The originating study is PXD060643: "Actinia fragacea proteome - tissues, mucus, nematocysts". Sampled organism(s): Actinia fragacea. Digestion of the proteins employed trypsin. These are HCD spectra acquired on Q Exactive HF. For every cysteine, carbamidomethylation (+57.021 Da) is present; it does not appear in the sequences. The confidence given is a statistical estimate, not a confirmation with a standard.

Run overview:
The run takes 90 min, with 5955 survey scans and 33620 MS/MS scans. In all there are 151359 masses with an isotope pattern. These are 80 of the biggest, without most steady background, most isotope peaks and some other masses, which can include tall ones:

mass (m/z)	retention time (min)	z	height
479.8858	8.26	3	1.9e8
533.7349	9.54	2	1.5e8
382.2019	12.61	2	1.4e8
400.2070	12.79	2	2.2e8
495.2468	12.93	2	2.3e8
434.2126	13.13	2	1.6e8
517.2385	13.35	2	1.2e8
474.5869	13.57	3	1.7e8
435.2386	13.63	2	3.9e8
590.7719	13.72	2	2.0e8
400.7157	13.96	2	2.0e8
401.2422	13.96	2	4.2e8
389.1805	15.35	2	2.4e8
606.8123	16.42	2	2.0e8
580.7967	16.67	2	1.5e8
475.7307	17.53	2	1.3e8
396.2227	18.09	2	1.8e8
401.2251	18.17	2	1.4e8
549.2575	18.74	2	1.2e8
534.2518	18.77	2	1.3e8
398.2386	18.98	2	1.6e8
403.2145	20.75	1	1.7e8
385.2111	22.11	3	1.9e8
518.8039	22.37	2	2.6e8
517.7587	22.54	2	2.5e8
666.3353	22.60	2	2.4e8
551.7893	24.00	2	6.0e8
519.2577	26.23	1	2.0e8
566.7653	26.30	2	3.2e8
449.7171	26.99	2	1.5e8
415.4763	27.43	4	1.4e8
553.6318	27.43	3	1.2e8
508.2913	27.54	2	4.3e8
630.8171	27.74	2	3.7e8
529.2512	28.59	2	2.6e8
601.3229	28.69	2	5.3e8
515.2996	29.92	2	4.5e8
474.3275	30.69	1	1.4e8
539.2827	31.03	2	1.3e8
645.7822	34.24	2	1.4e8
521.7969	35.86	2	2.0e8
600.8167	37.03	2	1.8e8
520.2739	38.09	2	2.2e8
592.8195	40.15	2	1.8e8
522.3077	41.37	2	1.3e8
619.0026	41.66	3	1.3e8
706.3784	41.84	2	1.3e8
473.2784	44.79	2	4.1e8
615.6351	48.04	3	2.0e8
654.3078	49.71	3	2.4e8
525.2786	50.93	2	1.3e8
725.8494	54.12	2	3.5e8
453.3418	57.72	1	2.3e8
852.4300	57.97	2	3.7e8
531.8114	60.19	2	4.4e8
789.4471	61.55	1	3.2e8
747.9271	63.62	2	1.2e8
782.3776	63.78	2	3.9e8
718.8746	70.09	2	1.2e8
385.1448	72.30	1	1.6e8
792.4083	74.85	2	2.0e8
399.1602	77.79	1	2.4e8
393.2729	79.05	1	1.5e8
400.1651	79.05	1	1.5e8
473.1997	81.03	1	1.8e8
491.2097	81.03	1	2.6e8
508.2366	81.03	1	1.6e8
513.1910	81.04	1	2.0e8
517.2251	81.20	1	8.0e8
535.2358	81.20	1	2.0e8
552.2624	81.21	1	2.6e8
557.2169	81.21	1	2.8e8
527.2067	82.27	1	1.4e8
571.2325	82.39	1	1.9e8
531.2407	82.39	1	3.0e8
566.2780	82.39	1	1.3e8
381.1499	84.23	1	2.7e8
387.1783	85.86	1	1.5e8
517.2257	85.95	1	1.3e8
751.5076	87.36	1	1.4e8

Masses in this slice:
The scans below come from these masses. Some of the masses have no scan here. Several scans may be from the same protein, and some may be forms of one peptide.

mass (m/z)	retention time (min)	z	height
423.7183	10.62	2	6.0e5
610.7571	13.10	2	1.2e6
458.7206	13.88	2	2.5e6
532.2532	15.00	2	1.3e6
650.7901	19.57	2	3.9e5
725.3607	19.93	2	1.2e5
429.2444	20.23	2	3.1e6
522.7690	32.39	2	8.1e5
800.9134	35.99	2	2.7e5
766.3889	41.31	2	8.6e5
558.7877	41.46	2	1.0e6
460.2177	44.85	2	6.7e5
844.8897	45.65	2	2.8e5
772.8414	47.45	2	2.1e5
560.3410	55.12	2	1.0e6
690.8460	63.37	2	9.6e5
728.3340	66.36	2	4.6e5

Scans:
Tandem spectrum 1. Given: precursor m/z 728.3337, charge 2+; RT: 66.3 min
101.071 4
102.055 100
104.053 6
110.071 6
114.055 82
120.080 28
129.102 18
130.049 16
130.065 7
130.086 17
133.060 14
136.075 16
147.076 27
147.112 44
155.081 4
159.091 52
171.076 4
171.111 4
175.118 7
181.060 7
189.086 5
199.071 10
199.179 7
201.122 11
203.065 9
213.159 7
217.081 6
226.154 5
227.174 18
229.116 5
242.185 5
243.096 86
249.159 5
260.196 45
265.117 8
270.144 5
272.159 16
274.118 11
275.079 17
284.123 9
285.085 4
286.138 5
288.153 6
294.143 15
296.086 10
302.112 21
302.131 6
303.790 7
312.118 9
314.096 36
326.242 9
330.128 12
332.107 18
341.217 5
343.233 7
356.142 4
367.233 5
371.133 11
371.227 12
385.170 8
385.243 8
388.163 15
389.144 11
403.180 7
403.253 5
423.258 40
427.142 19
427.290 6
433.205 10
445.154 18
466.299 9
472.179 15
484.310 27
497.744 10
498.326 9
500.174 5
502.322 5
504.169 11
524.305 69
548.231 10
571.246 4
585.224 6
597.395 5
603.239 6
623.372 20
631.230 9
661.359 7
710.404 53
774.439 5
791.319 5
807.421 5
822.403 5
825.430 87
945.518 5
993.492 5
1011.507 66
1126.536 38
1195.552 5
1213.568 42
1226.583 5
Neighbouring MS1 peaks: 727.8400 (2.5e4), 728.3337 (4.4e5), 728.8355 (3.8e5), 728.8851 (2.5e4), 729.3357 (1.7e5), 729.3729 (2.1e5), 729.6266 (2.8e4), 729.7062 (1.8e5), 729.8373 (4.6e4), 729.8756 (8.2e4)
Peak labels:
mz,ion
147.112,y1 +K
260.196,y2 +L
423.258,y3 +Y
524.305,y4 +T
623.372,y5 +V
710.404,y6 +S
825.430,y7 +D
1011.507,y8 +W
1126.536,y9 +D
1213.568,y10 +S
114.055,b1 +[+42.0106]-A
243.096,b2 +E
330.128,b3 +S
445.154,b4 +D
631.230,b5 +W
129.102,y1-H2O
130.086,y1-NH3
242.185,y2-H2O
807.421,y7-H2O
993.492,y8-H2O
497.744,y8-NH3++
1195.552,y10-H2O
312.118,b3-H2O
427.142,b4-H2O
302.131,a3
603.239,a5
189.086,internal ES-CO
199.071,internal ES-H2O
201.122,internal VT
203.065,internal SD
217.081,internal ES
265.117,internal TY
270.144,internal SVT-H2O
274.118,internal DW-CO
288.153,internal SVT
302.112,internal DW
314.096,internal ESD-H2O
332.107,internal ESD
371.133,internal SDW-H2O
389.144,internal SDW
403.180,internal DSVT
504.169,internal SDWD
102.055,imm(E)
136.075,imm(Y)
159.091,imm(W)
Ranked matches:
- [+42.0106]-AESDWDSVTYLK (0.99)
Source protein: Endothelial differentiation-related factor 1-like (LOC116289188, A0A6P8H9T0, Actinia tenebrosa)

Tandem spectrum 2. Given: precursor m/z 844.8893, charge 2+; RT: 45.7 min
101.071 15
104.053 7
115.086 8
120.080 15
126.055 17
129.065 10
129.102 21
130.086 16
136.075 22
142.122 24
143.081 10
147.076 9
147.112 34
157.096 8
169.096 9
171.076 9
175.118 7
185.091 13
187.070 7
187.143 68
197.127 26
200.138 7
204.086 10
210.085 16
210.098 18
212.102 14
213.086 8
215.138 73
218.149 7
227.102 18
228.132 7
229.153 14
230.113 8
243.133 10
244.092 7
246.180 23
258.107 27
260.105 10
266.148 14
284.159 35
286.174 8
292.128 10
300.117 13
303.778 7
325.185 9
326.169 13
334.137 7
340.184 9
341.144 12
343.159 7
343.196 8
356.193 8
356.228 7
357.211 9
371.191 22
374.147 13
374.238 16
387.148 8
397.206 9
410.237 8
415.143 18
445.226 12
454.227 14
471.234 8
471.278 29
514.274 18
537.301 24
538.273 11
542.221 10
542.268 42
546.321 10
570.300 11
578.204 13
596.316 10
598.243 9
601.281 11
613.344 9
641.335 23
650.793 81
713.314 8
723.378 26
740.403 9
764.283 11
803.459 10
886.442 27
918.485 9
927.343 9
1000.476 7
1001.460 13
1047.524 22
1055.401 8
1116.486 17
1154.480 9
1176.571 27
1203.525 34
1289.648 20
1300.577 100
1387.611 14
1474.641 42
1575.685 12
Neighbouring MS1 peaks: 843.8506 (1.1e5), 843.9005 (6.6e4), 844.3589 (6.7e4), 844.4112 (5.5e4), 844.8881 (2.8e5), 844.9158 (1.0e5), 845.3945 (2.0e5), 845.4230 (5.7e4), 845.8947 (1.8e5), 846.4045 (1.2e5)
Peak labels:
mz,ion
147.112,y1 +K
246.180,y2 +V
374.238,y3 +Q
537.301,y4 +Y
723.378,y5 +W
886.442,y6 +Y
1001.460,y7 +D
1116.486,y8 +D
1203.525,y9 +S
1300.577,y10 +P
650.793,y10++
1387.611,y11 +S
1474.641,y12 +S
1575.685,y13 +T
215.138,b2 +IT
129.102,y1-H2O
130.086,y1-NH3
229.153,y2-NH3
356.228,y3-H2O
357.211,y3-NH3
197.127,b2-H2O
284.159,b3-H2O
371.191,b4-H2O
187.143,a2
157.096,internal SP-CO
185.091,internal SP
200.138,internal QV-CO
228.132,internal QV
292.128,internal YQ
300.117,internal PSD
387.148,internal SPSD
415.143,internal PSDD
578.204,internal PSDDY
764.283,internal PSDDYW
101.071,imm(Q)
136.075,imm(Y)
Ranked matches:
- ITSSPSDDYWYQVK (0.99)
Source protein: Nck-associated protein 1 homolog isoform X2 (LOC116294716, A0A6P8I037, Actinia tenebrosa)
Apparently also in the isolation window: AAAGELEEDSGLSQLAK (2+, m/z 844.92): b2 143.081, y2 218.149, y5 546.321, y8 803.459, y9 918.485, y10 1047.524, y11 1176.571, y12 1289.648

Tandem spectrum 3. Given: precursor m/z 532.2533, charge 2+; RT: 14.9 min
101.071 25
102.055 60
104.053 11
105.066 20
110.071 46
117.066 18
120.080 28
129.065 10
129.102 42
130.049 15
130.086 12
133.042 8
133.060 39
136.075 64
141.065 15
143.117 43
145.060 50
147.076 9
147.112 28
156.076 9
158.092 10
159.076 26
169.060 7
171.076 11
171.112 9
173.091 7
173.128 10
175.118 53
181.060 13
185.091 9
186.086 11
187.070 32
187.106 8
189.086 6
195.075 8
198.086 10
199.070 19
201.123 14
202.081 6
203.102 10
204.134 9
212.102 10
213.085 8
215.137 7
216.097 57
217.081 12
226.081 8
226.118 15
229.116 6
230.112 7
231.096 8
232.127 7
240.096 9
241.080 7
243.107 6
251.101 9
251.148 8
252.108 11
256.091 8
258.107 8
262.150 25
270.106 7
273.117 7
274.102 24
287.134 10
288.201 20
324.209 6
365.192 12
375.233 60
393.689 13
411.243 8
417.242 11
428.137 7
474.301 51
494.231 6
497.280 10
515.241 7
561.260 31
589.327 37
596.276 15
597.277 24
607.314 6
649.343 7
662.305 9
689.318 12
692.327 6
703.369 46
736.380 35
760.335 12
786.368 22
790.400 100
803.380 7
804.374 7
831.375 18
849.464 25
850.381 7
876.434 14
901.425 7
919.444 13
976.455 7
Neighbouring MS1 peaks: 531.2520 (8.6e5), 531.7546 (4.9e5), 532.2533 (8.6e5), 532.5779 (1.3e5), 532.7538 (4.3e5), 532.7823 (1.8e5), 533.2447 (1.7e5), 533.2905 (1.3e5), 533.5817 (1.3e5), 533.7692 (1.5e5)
Peak labels:
mz,ion
175.118,y1 +R
288.201,y2 +L
375.233,y3 +S
474.301,y4 +V
589.327,y5 +D
703.369,y6 +N
790.400,y7 +S
919.444,y8 +E
976.455,y9 +G
145.060,b2 +SG
274.102,b3 +E
158.092,y1-NH3
901.425,y8-H2O
256.091,b3-H2O
117.066,a2
102.055,imm(E)
Ranked matches:
- SGESNDVSLR (0.99)
Source protein: C-Jun-amino-terminal kinase-interacting protein 4-like (LOC116296064, A0A6P8I4P9, Actinia tenebrosa)

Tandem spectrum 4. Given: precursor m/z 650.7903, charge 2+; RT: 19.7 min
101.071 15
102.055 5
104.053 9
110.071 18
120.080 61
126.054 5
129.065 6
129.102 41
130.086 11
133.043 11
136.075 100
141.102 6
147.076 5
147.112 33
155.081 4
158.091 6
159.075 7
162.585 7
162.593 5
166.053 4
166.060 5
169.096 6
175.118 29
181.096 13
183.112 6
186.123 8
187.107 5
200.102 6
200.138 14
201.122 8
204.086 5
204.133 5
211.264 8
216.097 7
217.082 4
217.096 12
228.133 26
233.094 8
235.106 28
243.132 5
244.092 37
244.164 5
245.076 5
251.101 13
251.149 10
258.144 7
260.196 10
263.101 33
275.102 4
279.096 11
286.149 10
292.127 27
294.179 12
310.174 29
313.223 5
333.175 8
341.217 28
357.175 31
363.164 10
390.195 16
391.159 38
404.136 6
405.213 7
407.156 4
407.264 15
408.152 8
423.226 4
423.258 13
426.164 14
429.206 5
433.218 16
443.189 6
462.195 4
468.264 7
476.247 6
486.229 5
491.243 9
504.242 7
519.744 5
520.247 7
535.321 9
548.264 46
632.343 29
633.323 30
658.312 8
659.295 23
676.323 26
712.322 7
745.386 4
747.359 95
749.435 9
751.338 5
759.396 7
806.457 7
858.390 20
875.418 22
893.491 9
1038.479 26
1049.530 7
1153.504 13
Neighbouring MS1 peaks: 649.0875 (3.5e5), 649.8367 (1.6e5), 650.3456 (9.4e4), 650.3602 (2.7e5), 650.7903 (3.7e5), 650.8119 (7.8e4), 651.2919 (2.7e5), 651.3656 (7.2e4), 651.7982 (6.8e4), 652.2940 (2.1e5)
Peak labels:
mz,ion
147.112,y1 +K
333.175,y3 +GE
390.195,y4 +G
491.243,y5 +T
548.264,y6 +G
676.323,y7 +Q
747.359,y8 +A
875.418,y9 +Q
1038.479,y10 +Y
519.744,y10++
1153.504,y11 +D
263.101,b2 +FD
426.164,b3 +Y
129.102,y1-H2O
130.086,y1-NH3
258.144,y2-H2O
658.312,y7-H2O
659.295,y7-NH3
858.390,y9-NH3
429.206,y9-H2O++
408.152,b3-H2O
235.106,a2
159.075,internal GT
200.102,internal QA
216.097,internal GTG
244.092,internal GGE
251.101,internal DY-CO
279.096,internal DY
292.127,internal YQ
363.164,internal YQA
407.156,internal DYQ
101.071,imm(Q)
102.055,imm(E)
120.080,imm(F)
136.075,imm(Y)
Ranked matches:
- FDYQAQGTGGEK (0.99)
Source protein: Arp2/3 complex 34 kDa subunit (LOC116308718, A0A6P8J5R1, Actinia tenebrosa)

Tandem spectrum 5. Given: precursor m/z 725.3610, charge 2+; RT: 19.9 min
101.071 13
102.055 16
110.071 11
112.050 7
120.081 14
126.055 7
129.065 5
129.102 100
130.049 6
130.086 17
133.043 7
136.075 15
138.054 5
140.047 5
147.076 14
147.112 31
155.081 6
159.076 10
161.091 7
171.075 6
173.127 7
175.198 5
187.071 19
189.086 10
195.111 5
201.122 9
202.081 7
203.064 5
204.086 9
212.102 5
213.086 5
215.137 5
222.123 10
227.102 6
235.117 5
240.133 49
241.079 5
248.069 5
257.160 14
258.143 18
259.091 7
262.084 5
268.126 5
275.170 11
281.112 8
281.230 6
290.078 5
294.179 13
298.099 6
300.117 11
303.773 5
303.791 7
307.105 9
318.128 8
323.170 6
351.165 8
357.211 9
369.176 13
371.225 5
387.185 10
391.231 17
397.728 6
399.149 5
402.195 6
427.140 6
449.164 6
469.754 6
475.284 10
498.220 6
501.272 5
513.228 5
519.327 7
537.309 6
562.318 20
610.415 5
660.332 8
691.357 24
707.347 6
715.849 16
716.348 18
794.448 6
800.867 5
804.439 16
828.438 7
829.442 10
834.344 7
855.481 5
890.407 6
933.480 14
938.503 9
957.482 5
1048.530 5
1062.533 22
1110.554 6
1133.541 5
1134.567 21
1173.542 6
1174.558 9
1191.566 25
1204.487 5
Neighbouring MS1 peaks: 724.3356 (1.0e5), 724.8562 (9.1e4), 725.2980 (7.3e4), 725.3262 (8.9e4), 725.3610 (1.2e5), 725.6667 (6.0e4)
Peak labels:
mz,ion
147.112,y1 +K
275.170,y2 +Q
475.284,y4 +SL
562.318,y5 +S
691.357,y6 +E
804.439,y7 +L
933.480,y8 +E
1062.533,y9 +E
1191.566,y10 +E
660.332,y11++ +K
258.143,b2 +EK
387.185,b3 +E
129.102,y1-H2O
130.086,y1-NH3
257.160,y2-H2O
371.225,y3-NH3
1173.542,y10-H2O
240.133,b2-H2O
369.176,b3-H2O
498.220,b4-H2O
102.055,a1
715.849,precursor-H2O++
716.348,precursor-NH3++
101.071,imm(Q)
Ranked matches:
- EKEEELESSLQK selected as M+1 (0.99)
Source protein: non-specific serine/threonine protein kinase (LOC116295783, A0A6P8I447, Actinia tenebrosa)

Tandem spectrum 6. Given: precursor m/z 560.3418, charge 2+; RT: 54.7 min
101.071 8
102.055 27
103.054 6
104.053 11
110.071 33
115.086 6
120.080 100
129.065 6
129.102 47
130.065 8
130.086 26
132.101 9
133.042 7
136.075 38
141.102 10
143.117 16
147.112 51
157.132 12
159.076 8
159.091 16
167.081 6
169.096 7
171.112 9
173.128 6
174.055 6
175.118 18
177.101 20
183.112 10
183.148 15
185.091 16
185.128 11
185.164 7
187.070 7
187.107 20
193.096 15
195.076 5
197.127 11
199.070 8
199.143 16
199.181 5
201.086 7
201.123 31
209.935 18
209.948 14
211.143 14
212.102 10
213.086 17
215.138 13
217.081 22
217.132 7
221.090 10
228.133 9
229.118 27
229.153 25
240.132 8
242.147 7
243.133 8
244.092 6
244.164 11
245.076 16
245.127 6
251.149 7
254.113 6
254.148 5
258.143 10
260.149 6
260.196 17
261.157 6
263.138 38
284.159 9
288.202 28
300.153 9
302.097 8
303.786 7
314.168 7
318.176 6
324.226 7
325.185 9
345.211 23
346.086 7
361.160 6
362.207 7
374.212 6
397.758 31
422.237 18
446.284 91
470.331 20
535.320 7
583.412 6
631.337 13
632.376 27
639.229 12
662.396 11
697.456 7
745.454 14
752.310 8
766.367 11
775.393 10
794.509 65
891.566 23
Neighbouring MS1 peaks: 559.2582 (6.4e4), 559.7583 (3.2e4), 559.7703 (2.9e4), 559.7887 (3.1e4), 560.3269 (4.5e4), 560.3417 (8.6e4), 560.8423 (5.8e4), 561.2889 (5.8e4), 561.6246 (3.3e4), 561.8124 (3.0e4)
Peak labels:
mz,ion
147.112,y1 +K
260.196,y2 +I
470.331,y4 +PL
583.412,y5 +L
697.456,y6 +N
794.509,y7 +P
397.758,y7++
891.566,y8 +P
446.284,y8++
229.118,b2 +ID
129.102,y1-H2O
130.086,y1-NH3
201.123,a2
324.226,internal LPL
325.185,internal PNL
422.237,internal PPNL
535.320,internal PNLPL
632.376,internal PPNLPL
Ranked matches:
- IDPPNLPLIK (0.95)
Source protein: Endothelin-converting enzyme 1-like (LOC116307705, A0A6P8JAL9, Actinia tenebrosa)

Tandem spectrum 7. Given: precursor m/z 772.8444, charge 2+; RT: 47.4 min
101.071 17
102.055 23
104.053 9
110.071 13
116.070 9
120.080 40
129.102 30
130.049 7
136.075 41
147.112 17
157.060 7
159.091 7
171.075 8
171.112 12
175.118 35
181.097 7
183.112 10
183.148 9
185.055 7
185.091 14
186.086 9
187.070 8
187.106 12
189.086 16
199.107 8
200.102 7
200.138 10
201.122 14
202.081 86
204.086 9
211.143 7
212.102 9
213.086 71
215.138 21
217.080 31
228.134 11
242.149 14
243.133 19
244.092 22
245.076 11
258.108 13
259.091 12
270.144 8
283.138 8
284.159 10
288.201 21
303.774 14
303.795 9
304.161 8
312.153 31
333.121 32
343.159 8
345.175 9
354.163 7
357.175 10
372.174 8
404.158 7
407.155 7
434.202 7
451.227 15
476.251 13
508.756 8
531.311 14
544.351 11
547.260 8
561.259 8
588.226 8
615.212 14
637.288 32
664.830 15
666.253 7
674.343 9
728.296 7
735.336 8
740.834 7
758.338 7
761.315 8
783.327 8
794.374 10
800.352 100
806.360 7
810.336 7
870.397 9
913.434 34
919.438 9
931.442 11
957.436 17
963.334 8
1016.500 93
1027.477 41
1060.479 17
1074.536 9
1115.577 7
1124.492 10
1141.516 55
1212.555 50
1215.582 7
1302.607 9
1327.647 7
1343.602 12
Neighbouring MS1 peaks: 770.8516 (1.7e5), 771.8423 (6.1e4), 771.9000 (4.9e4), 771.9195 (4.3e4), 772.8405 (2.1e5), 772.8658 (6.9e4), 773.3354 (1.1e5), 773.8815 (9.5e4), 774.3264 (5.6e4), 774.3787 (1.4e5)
Peak labels:
mz,ion
175.118,y1 +R
304.161,y2 +E
451.227,y3 +F
637.288,y5 +GE
800.352,y6 +Y
913.434,y7 +I
1027.477,y8 +N
1141.516,y9 +N
1212.555,y10 +A
1343.602,y11 +M
202.081,b2 +SN
333.121,b3 +M
404.158,b4 +A
434.202,y3-NH3
783.327,y6-NH3
1124.492,y9-NH3
185.055,b2-NH3
615.212,b6-NH3
728.296,b7-NH3
102.055,imm(E)
104.053,imm(M)
120.080,imm(F)
136.075,imm(Y)
Ranked matches:
- SNMANNIYGEFER (0.99)
Source protein: C-Jun-amino-terminal kinase-interacting protein 4-like (LOC116296064, A0A6P8I4P9, Actinia tenebrosa)

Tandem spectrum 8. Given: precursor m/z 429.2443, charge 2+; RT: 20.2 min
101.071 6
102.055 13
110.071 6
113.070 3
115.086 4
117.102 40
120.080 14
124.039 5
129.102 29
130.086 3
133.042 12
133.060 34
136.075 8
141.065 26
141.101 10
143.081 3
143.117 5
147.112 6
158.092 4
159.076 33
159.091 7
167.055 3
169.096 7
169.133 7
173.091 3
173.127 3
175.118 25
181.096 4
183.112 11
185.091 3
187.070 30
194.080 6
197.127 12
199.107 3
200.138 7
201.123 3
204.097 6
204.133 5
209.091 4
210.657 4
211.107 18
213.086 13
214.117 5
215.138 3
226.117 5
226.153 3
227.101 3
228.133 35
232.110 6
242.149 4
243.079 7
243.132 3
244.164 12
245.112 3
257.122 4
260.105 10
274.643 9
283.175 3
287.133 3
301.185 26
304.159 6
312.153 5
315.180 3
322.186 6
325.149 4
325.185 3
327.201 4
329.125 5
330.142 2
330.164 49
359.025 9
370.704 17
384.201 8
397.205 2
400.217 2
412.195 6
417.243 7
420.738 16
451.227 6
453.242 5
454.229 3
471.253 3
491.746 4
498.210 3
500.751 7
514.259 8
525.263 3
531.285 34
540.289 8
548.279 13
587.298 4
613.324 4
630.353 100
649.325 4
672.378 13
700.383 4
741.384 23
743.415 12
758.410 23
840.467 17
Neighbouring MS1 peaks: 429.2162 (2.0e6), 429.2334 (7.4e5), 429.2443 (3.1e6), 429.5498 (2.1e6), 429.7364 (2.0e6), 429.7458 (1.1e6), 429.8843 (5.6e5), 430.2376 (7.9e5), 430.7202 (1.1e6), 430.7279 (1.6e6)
Peak labels:
mz,ion
175.118,y1 +R
304.159,y2 +E
417.243,y3 +L
531.285,y4 +N
630.353,y5 +V
758.410,y6 +Q
228.133,b2 +VQ
327.201,b3 +V
158.092,y1-NH3
287.133,y2-NH3
400.217,y3-NH3
514.259,y4-NH3
613.324,y5-NH3
741.384,y6-NH3
370.704,y6-H2O++
211.107,b2-NH3
200.138,a2
101.071,imm(Q)
102.055,imm(E)
Ranked matches:
- VQVNLER (0.99)
Source protein: Mucin-like protein (LOC116288478, A0A6P8H454, Actinia tenebrosa)

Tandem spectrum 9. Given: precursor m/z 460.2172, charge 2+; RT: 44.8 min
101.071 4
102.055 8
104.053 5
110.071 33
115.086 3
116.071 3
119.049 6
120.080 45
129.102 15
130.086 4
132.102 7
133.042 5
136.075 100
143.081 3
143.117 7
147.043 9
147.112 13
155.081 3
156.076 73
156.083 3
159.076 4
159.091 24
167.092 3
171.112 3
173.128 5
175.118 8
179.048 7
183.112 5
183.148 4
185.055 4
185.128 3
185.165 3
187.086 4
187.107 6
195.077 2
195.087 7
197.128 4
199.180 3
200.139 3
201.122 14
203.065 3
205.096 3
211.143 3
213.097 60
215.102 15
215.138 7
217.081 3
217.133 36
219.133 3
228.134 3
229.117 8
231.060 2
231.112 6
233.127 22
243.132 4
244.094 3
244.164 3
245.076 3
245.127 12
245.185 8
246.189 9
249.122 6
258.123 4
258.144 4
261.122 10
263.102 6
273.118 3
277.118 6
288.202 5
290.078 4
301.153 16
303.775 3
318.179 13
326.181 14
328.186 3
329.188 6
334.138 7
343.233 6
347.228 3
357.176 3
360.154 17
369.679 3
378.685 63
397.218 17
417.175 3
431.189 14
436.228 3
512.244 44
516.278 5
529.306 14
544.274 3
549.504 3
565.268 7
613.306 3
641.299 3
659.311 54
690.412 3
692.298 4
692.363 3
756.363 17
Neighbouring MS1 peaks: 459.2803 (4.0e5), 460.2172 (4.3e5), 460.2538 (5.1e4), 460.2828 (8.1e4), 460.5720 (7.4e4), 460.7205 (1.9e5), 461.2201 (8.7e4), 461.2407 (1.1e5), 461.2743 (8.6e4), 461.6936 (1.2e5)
Peak labels:
mz,ion
156.076,y1 +H
213.097,y2 +G
326.181,y3 +L
397.218,y4 +A
512.244,y5 +D
659.311,y6 +F
756.363,y7 +P
378.685,y7++
261.122,b2 +YP
195.087,y2-H2O
641.299,y6-H2O
369.679,y7-H2O++
233.127,a2
143.117,internal LG-CO
171.112,internal LG
185.128,internal AL
217.133,internal PF-CO
245.127,internal PF
263.102,internal FD
334.138,internal FDA
357.176,internal DALG
360.154,internal PFD
431.189,internal PFDA
544.274,internal PFDAL
110.071,imm(H)
120.080,imm(F)
136.075,imm(Y)
Ranked matches:
- YPFDALGH (0.99)
Source protein: Nck-associated protein 1 homolog isoform X2 (LOC116294716, A0A6P8I037, Actinia tenebrosa)

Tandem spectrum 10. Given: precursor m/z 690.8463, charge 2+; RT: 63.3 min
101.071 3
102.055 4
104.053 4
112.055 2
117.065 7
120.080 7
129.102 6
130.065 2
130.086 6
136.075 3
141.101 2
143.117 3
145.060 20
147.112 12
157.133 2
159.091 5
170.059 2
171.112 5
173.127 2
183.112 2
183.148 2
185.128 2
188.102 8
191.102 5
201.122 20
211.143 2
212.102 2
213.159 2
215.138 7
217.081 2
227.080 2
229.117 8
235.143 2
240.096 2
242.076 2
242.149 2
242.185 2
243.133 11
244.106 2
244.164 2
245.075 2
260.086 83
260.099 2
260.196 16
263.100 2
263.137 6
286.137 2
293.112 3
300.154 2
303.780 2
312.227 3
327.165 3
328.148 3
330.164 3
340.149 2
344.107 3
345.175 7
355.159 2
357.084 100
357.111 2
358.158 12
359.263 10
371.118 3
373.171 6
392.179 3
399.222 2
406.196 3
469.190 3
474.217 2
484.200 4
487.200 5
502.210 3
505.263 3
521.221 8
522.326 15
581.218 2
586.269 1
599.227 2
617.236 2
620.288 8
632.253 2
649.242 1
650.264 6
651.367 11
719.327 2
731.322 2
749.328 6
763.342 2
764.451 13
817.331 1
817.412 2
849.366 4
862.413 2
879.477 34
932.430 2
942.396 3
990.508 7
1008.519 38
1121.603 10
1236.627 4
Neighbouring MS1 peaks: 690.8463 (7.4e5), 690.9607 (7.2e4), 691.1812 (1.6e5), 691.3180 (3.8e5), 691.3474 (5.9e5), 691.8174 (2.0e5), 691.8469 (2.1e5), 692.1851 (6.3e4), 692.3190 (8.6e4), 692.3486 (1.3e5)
Peak labels:
mz,ion
147.112,y1 +K
260.196,y2 +L
359.263,y3 +V
522.326,y4 +Y
651.367,y5 +E
764.451,y6 +L
879.477,y7 +D
1008.519,y8 +E
1121.603,y9 +L
1236.627,y10 +D
145.060,b2 +SG
260.086,b3 +D
373.171,b4 +L
502.210,b5 +E
617.236,b6 +D
129.102,y1-H2O
130.086,y1-NH3
242.185,y2-H2O
990.508,y8-H2O
242.076,b3-H2O
355.159,b4-H2O
484.200,b5-H2O
599.227,b6-H2O
117.065,a2
345.175,a4
474.217,a5
201.122,internal DL-CO
213.159,internal VL
215.138,internal LE-CO
217.081,internal ED-CO
229.117,internal DL
235.143,internal YV-CO
243.133,internal LE
245.075,internal ED
263.137,internal YV
286.137,internal GDL
293.112,internal EY
340.149,internal DLE-H2O
358.158,internal DLE
392.179,internal EYV
406.196,internal LEY
487.200,internal EDLE
505.263,internal LEYV
521.221,internal DLEY
102.055,imm(E)
136.075,imm(Y)
Ranked matches:
- SGDLEDLEYVLK (0.99)
Source protein: Nck-associated protein 1 homolog isoform X2 (LOC116294716, A0A6P8I037, Actinia tenebrosa)

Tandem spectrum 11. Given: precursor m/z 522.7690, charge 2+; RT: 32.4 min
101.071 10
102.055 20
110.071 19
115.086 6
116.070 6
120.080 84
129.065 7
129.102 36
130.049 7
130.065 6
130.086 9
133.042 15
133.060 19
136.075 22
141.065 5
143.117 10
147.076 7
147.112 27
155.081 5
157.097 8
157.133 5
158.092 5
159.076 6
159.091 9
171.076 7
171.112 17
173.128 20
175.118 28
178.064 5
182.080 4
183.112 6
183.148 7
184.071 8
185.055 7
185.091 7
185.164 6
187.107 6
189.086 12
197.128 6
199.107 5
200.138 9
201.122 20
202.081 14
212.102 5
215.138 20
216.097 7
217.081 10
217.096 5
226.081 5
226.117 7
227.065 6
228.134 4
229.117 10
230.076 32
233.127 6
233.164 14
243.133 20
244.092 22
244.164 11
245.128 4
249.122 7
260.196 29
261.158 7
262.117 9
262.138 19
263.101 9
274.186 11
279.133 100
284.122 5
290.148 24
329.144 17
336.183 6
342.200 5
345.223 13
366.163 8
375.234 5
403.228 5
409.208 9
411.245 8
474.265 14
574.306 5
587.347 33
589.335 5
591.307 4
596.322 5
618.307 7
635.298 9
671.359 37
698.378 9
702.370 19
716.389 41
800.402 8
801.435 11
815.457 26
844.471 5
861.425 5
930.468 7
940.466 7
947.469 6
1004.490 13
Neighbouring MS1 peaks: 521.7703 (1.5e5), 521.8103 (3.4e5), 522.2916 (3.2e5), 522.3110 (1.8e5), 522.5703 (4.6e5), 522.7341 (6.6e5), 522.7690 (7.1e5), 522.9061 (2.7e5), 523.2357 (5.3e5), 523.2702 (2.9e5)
Peak labels:
mz,ion
175.118,y1 +R
274.186,y2 +V
403.228,y3 +E
587.347,y5 +AL
702.370,y6 +D
801.435,y7 +V
244.092,b2 +DQ
158.092,y1-NH3
226.081,b2-H2O
227.065,b2-NH3
216.097,a2
101.071,imm(Q)
102.055,imm(E)
Ranked matches:
- DQVDALEVR (0.85)
Source protein: non-specific serine/threonine protein kinase (LOC116295783, A0A6P8I447, Actinia tenebrosa)

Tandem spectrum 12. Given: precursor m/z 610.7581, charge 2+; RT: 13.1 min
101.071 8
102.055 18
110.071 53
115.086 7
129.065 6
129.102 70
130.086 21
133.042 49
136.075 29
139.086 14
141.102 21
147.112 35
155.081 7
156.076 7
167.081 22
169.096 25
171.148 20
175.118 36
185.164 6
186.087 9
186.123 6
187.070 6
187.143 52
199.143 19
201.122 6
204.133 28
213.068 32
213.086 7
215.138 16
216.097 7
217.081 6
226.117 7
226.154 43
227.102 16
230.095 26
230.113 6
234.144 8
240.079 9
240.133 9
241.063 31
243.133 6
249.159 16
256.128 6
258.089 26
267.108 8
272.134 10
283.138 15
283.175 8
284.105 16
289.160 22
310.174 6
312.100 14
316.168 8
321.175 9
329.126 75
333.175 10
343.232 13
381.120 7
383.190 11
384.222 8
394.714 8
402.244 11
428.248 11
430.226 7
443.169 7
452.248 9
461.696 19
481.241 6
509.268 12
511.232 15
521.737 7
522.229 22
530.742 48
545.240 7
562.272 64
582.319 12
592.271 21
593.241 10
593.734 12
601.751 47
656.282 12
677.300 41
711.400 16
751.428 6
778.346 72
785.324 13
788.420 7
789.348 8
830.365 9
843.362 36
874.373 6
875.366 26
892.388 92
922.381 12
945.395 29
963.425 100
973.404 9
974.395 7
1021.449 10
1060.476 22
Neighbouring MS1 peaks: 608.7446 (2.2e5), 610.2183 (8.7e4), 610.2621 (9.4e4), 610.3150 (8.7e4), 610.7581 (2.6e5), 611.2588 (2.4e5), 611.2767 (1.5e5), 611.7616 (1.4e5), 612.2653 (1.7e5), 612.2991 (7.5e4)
Peak labels:
mz,ion
175.118,y1 +R
289.160,y2 +N
402.244,y3 +I
562.272,y4 +C
677.300,y5 +D
778.346,y6 +T
892.388,y7 +N
963.425,y8 +A
1060.476,y9 +P
530.742,y9++
258.089,b2 +CP
329.126,b3 +A
443.169,b4 +N
272.134,y2-NH3
874.373,y7-H2O
875.366,y7-NH3
521.737,y9-H2O++
522.229,y9-NH3++
240.079,b2-H2O
133.042,a1
230.095,a2
601.751,precursor-H2O++
141.102,internal PA-CO
169.096,internal PA
186.087,internal AN
216.097,internal NT
217.081,internal TD
283.138,internal PAN
Ranked matches:
- CPANTDCINR (0.99)
Source protein: Nidogen-like (LOC116294355, A0A6P8HN52, Actinia tenebrosa)

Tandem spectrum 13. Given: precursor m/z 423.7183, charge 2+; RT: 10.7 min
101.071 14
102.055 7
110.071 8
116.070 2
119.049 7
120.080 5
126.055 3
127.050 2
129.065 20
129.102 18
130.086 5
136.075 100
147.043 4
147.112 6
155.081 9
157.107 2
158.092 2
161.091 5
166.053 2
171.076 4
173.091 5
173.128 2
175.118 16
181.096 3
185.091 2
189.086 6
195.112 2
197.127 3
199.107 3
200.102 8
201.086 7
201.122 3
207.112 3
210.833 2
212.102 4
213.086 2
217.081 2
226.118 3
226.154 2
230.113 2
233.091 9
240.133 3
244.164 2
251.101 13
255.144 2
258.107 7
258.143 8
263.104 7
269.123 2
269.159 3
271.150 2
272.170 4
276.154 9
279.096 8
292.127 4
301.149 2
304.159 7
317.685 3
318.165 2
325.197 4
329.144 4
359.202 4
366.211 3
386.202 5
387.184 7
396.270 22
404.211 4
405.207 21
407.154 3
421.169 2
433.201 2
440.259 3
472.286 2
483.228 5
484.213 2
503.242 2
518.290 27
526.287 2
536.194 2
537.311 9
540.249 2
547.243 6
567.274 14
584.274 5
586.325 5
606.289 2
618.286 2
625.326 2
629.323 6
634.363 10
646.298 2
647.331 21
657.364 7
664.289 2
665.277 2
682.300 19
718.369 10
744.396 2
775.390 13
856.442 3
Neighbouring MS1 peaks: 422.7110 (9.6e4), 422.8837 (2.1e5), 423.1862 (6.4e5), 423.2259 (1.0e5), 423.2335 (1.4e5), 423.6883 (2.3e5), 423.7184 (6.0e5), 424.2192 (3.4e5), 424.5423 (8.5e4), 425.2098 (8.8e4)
Peak labels:
mz,ion
175.118,y1 +R
304.159,y2 +E
405.207,y3 +T
518.290,y4 +I
647.331,y5 +E
718.369,y6 +A
775.390,y7 +G
129.065,b2 +AG
200.102,b3 +A
329.144,b4 +E
157.107,y1-H2O
158.092,y1-NH3
629.323,y5-H2O
101.071,a2
301.149,a4
258.107,internal GAE
102.055,imm(E)
Ranked matches:
- AGAEITER (0.99)
Source protein: Uncharacterized protein LOC116298688 (LOC116298688, A0A6P8I579, Actinia tenebrosa)

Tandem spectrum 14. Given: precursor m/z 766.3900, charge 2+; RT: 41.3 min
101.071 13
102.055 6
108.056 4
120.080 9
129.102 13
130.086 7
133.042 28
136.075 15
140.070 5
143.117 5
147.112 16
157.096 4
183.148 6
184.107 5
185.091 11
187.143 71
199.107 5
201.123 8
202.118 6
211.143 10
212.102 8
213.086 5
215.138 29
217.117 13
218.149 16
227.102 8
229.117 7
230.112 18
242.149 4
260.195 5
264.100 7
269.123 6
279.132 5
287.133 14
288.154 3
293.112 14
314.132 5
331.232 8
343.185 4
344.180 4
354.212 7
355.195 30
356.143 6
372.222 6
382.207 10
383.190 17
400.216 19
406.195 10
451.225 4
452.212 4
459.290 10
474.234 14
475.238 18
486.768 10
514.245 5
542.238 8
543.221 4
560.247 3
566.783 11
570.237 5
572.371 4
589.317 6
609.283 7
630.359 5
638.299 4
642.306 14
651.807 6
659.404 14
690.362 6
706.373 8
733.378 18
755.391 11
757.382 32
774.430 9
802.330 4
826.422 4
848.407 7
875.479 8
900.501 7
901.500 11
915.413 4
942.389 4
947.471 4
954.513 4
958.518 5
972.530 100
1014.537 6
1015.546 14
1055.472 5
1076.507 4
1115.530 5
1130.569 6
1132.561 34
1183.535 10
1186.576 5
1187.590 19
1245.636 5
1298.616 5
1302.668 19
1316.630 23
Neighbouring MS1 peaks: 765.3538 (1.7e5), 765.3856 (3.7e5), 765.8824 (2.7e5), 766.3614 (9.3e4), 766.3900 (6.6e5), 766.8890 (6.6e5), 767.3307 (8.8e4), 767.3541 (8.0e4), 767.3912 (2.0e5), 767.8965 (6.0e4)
Peak labels:
mz,ion
147.112,y1 +K
218.149,y2 +A
331.232,y3 +I
459.290,y4 +Q
572.371,y5 +L
659.404,y6 +S
774.430,y7 +D
875.479,y8 +T
972.530,y9 +P
486.768,y9++
1132.561,y10 +C
566.783,y10++
1245.636,y11 +L
1302.668,y12 +G
230.112,b2 +QT
287.133,b3 +G
400.216,b4 +L
560.247,b5 +C
129.102,y1-H2O
130.086,y1-NH3
201.123,y2-NH3
954.513,y9-H2O
1115.530,y10-NH3
212.102,b2-H2O
213.086,b2-NH3
269.123,b3-H2O
382.207,b4-H2O
383.190,b4-NH3
542.238,b5-H2O
543.221,b5-NH3
942.389,b9-H2O
1055.472,b10-H2O
1183.535,b11-H2O
101.071,a1
202.118,a2
372.222,a4
757.382,precursor-H2O++
199.107,internal PT
242.149,internal LQ
314.132,internal PTD
514.245,internal PTDSL
642.306,internal PTDSLQ
133.042,imm(C(cam))
Ranked matches:
- QTGLCPTDSLQIAK (0.99)
Source protein: Hematopoietic prostaglandin D synthase-like (LOC116306876, A0A6P8J6B4, Actinia tenebrosa)

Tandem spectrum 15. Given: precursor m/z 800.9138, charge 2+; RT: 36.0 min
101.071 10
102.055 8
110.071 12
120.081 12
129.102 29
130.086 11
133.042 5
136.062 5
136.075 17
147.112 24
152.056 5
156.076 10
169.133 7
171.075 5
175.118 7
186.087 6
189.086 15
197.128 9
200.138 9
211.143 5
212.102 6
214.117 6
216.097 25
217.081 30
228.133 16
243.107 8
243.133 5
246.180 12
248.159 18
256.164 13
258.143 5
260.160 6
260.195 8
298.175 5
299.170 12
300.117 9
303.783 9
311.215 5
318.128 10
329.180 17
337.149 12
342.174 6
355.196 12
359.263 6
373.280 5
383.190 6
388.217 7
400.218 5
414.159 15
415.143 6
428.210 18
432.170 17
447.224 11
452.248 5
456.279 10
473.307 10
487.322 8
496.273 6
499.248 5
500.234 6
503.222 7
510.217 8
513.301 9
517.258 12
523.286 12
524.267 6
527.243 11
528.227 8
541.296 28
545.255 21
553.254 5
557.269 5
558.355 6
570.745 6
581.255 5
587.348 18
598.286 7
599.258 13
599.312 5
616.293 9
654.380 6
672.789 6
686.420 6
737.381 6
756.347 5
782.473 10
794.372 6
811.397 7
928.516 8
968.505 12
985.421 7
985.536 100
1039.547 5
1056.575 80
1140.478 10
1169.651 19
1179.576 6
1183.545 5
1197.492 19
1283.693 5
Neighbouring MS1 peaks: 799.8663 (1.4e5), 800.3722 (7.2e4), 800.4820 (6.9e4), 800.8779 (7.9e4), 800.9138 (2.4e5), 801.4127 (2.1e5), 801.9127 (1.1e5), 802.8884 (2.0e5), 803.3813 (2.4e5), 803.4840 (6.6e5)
Peak labels:
mz,ion
147.112,y1 +K
246.180,y2 +V
359.263,y3 +L
473.307,y4 +N
587.348,y5 +N
686.420,y6 +V
928.516,y8 +QN
985.536,y9 +G
1056.575,y10 +A
1169.651,y11 +L
1283.693,y12 +N
217.081,b2 +SE
318.128,b3 +T
432.170,b4 +N
545.255,b5 +L
616.293,b6 +A
129.102,y1-H2O
130.086,y1-NH3
456.279,y4-NH3
968.505,y9-NH3
1039.547,y10-NH3
300.117,b3-H2O
414.159,b4-H2O
415.143,b4-NH3
527.243,b5-H2O
528.227,b5-NH3
598.286,b6-H2O
599.258,b6-NH3
189.086,a2
517.258,a5
186.087,internal GQ
200.138,internal NL-CO
214.117,internal NV
216.097,internal TN
228.133,internal NL
243.107,internal QN
299.170,internal NLA
329.180,internal TNL
342.174,internal QNV
400.218,internal TNLA
101.071,imm(Q)
102.055,imm(E)
Ranked matches:
- SETNLAGQNVNNLVK (0.99)
Source protein: Trichohyalin-like isoform X1 (LOC116294883, A0A6P8I0M1, Actinia tenebrosa)

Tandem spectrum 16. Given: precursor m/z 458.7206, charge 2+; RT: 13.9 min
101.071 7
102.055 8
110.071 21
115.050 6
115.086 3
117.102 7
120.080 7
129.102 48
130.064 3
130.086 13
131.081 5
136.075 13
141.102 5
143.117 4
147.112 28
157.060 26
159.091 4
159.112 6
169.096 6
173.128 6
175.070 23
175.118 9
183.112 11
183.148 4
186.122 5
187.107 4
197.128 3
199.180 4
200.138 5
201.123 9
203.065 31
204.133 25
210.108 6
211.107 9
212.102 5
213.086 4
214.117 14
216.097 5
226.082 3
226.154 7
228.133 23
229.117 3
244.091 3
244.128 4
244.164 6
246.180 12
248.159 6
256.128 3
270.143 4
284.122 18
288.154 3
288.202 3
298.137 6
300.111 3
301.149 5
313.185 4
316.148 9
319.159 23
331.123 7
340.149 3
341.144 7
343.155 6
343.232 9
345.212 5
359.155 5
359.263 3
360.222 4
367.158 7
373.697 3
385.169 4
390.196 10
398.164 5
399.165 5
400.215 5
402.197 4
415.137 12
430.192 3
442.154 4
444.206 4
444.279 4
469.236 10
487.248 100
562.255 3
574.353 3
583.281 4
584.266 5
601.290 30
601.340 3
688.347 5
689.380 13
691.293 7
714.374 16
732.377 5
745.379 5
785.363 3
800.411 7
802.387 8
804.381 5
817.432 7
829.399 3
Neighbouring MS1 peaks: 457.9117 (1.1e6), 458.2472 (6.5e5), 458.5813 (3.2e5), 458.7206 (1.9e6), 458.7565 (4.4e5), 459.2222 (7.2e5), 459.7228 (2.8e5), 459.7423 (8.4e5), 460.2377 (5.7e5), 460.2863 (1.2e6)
Peak labels:
mz,ion
147.112,y1 +K
204.133,y2 +G
319.159,y3 +D
390.196,y4 +A
487.248,y5 +P
244.128,y5++
601.290,y6 +N
301.149,y6++
714.374,y7 +L
829.399,y8 +D
203.065,b2 +SD
316.148,b3 +L
430.192,b4 +N
129.102,y1-H2O
130.086,y1-NH3
186.122,y2-H2O
187.107,y2-NH3
469.236,y5-H2O
583.281,y6-H2O
584.266,y6-NH3
298.137,b3-H2O
175.070,a2
288.154,a3
402.197,a4
244.091,internal ADG
284.122,internal PAD
341.144,internal PADG
398.164,internal NPAD
Ranked matches:
- SDLNPADGK (0.99)
Source protein: Nck-associated protein 1 homolog isoform X2 (LOC116294716, A0A6P8I037, Actinia tenebrosa)

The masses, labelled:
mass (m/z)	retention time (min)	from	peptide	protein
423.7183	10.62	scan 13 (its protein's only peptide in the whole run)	AGAEITER	Uncharacterized protein LOC116298688 (A0A6P8I579) (rests on one peptide)
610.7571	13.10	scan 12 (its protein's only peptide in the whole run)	CPANTDCINR	Nidogen-like (A0A6P8HN52) (rests on one peptide)
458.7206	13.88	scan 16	SDLNPADGK	Nck-associated protein 1 homolog isoform X2 (A0A6P8I037)
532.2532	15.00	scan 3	SGESNDVSLR	C-Jun-amino-terminal kinase-interacting protein 4-like (A0A6P8I4P9)
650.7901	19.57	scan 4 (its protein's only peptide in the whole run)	FDYQAQGTGGEK	Arp2/3 complex 34 kDa subunit (A0A6P8J5R1) (rests on one peptide)
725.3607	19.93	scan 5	EKEEELESSLQK selected as M+1	non-specific serine/threonine protein kinase (A0A6P8I447)
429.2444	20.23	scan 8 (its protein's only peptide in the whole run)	VQVNLER	Mucin-like protein (A0A6P8H454) (rests on one peptide)
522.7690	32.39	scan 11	DQVDALEVR	non-specific serine/threonine protein kinase (A0A6P8I447)
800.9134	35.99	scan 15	SETNLAGQNVNNLVK	Trichohyalin-like isoform X1 (A0A6P8I0M1)
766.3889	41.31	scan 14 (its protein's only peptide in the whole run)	QTGLCPTDSLQIAK	Hematopoietic prostaglandin D synthase-like (A0A6P8J6B4) (rests on one peptide)
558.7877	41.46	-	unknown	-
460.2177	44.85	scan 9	YPFDALGH	Nck-associated protein 1 homolog isoform X2 (A0A6P8I037)
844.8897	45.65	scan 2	ITSSPSDDYWYQVK	Nck-associated protein 1 homolog isoform X2 (A0A6P8I037)
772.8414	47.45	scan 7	SNMANNIYGEFER	C-Jun-amino-terminal kinase-interacting protein 4-like (A0A6P8I4P9)
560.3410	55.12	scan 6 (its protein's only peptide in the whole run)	IDPPNLPLIK	Endothelin-converting enzyme 1-like (A0A6P8JAL9) (rests on one peptide)
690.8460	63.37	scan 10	SGDLEDLEYVLK	Nck-associated protein 1 homolog isoform X2 (A0A6P8I037)
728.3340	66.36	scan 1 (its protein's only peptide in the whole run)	[+42.0106]-AESDWDSVTYLK	Endothelial differentiation-related factor 1-like (A0A6P8H9T0) (rests on one peptide)

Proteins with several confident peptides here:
- Scans 2, 9, 10 and 16: 4 peptides of Nck-associated protein 1 homolog isoform X2 (LOC116294716, A0A6P8I037, Actinia tenebrosa). These scans cover residues 1025-1038, 1071-1082 and 1356-1372 of its 1436 residues.
- Scans 3 and 7: 2 peptides of C-Jun-amino-terminal kinase-interacting protein 4-like (LOC116296064, A0A6P8I4P9, Actinia tenebrosa). These scans cover residues 31-43 and 249-258 of its 1232 residues.
- Scans 5 and 11: 2 peptides of non-specific serine/threonine protein kinase (LOC116295783, A0A6P8I447, Actinia tenebrosa). These scans cover residues 487-495 and 615-626 of its 1818 residues.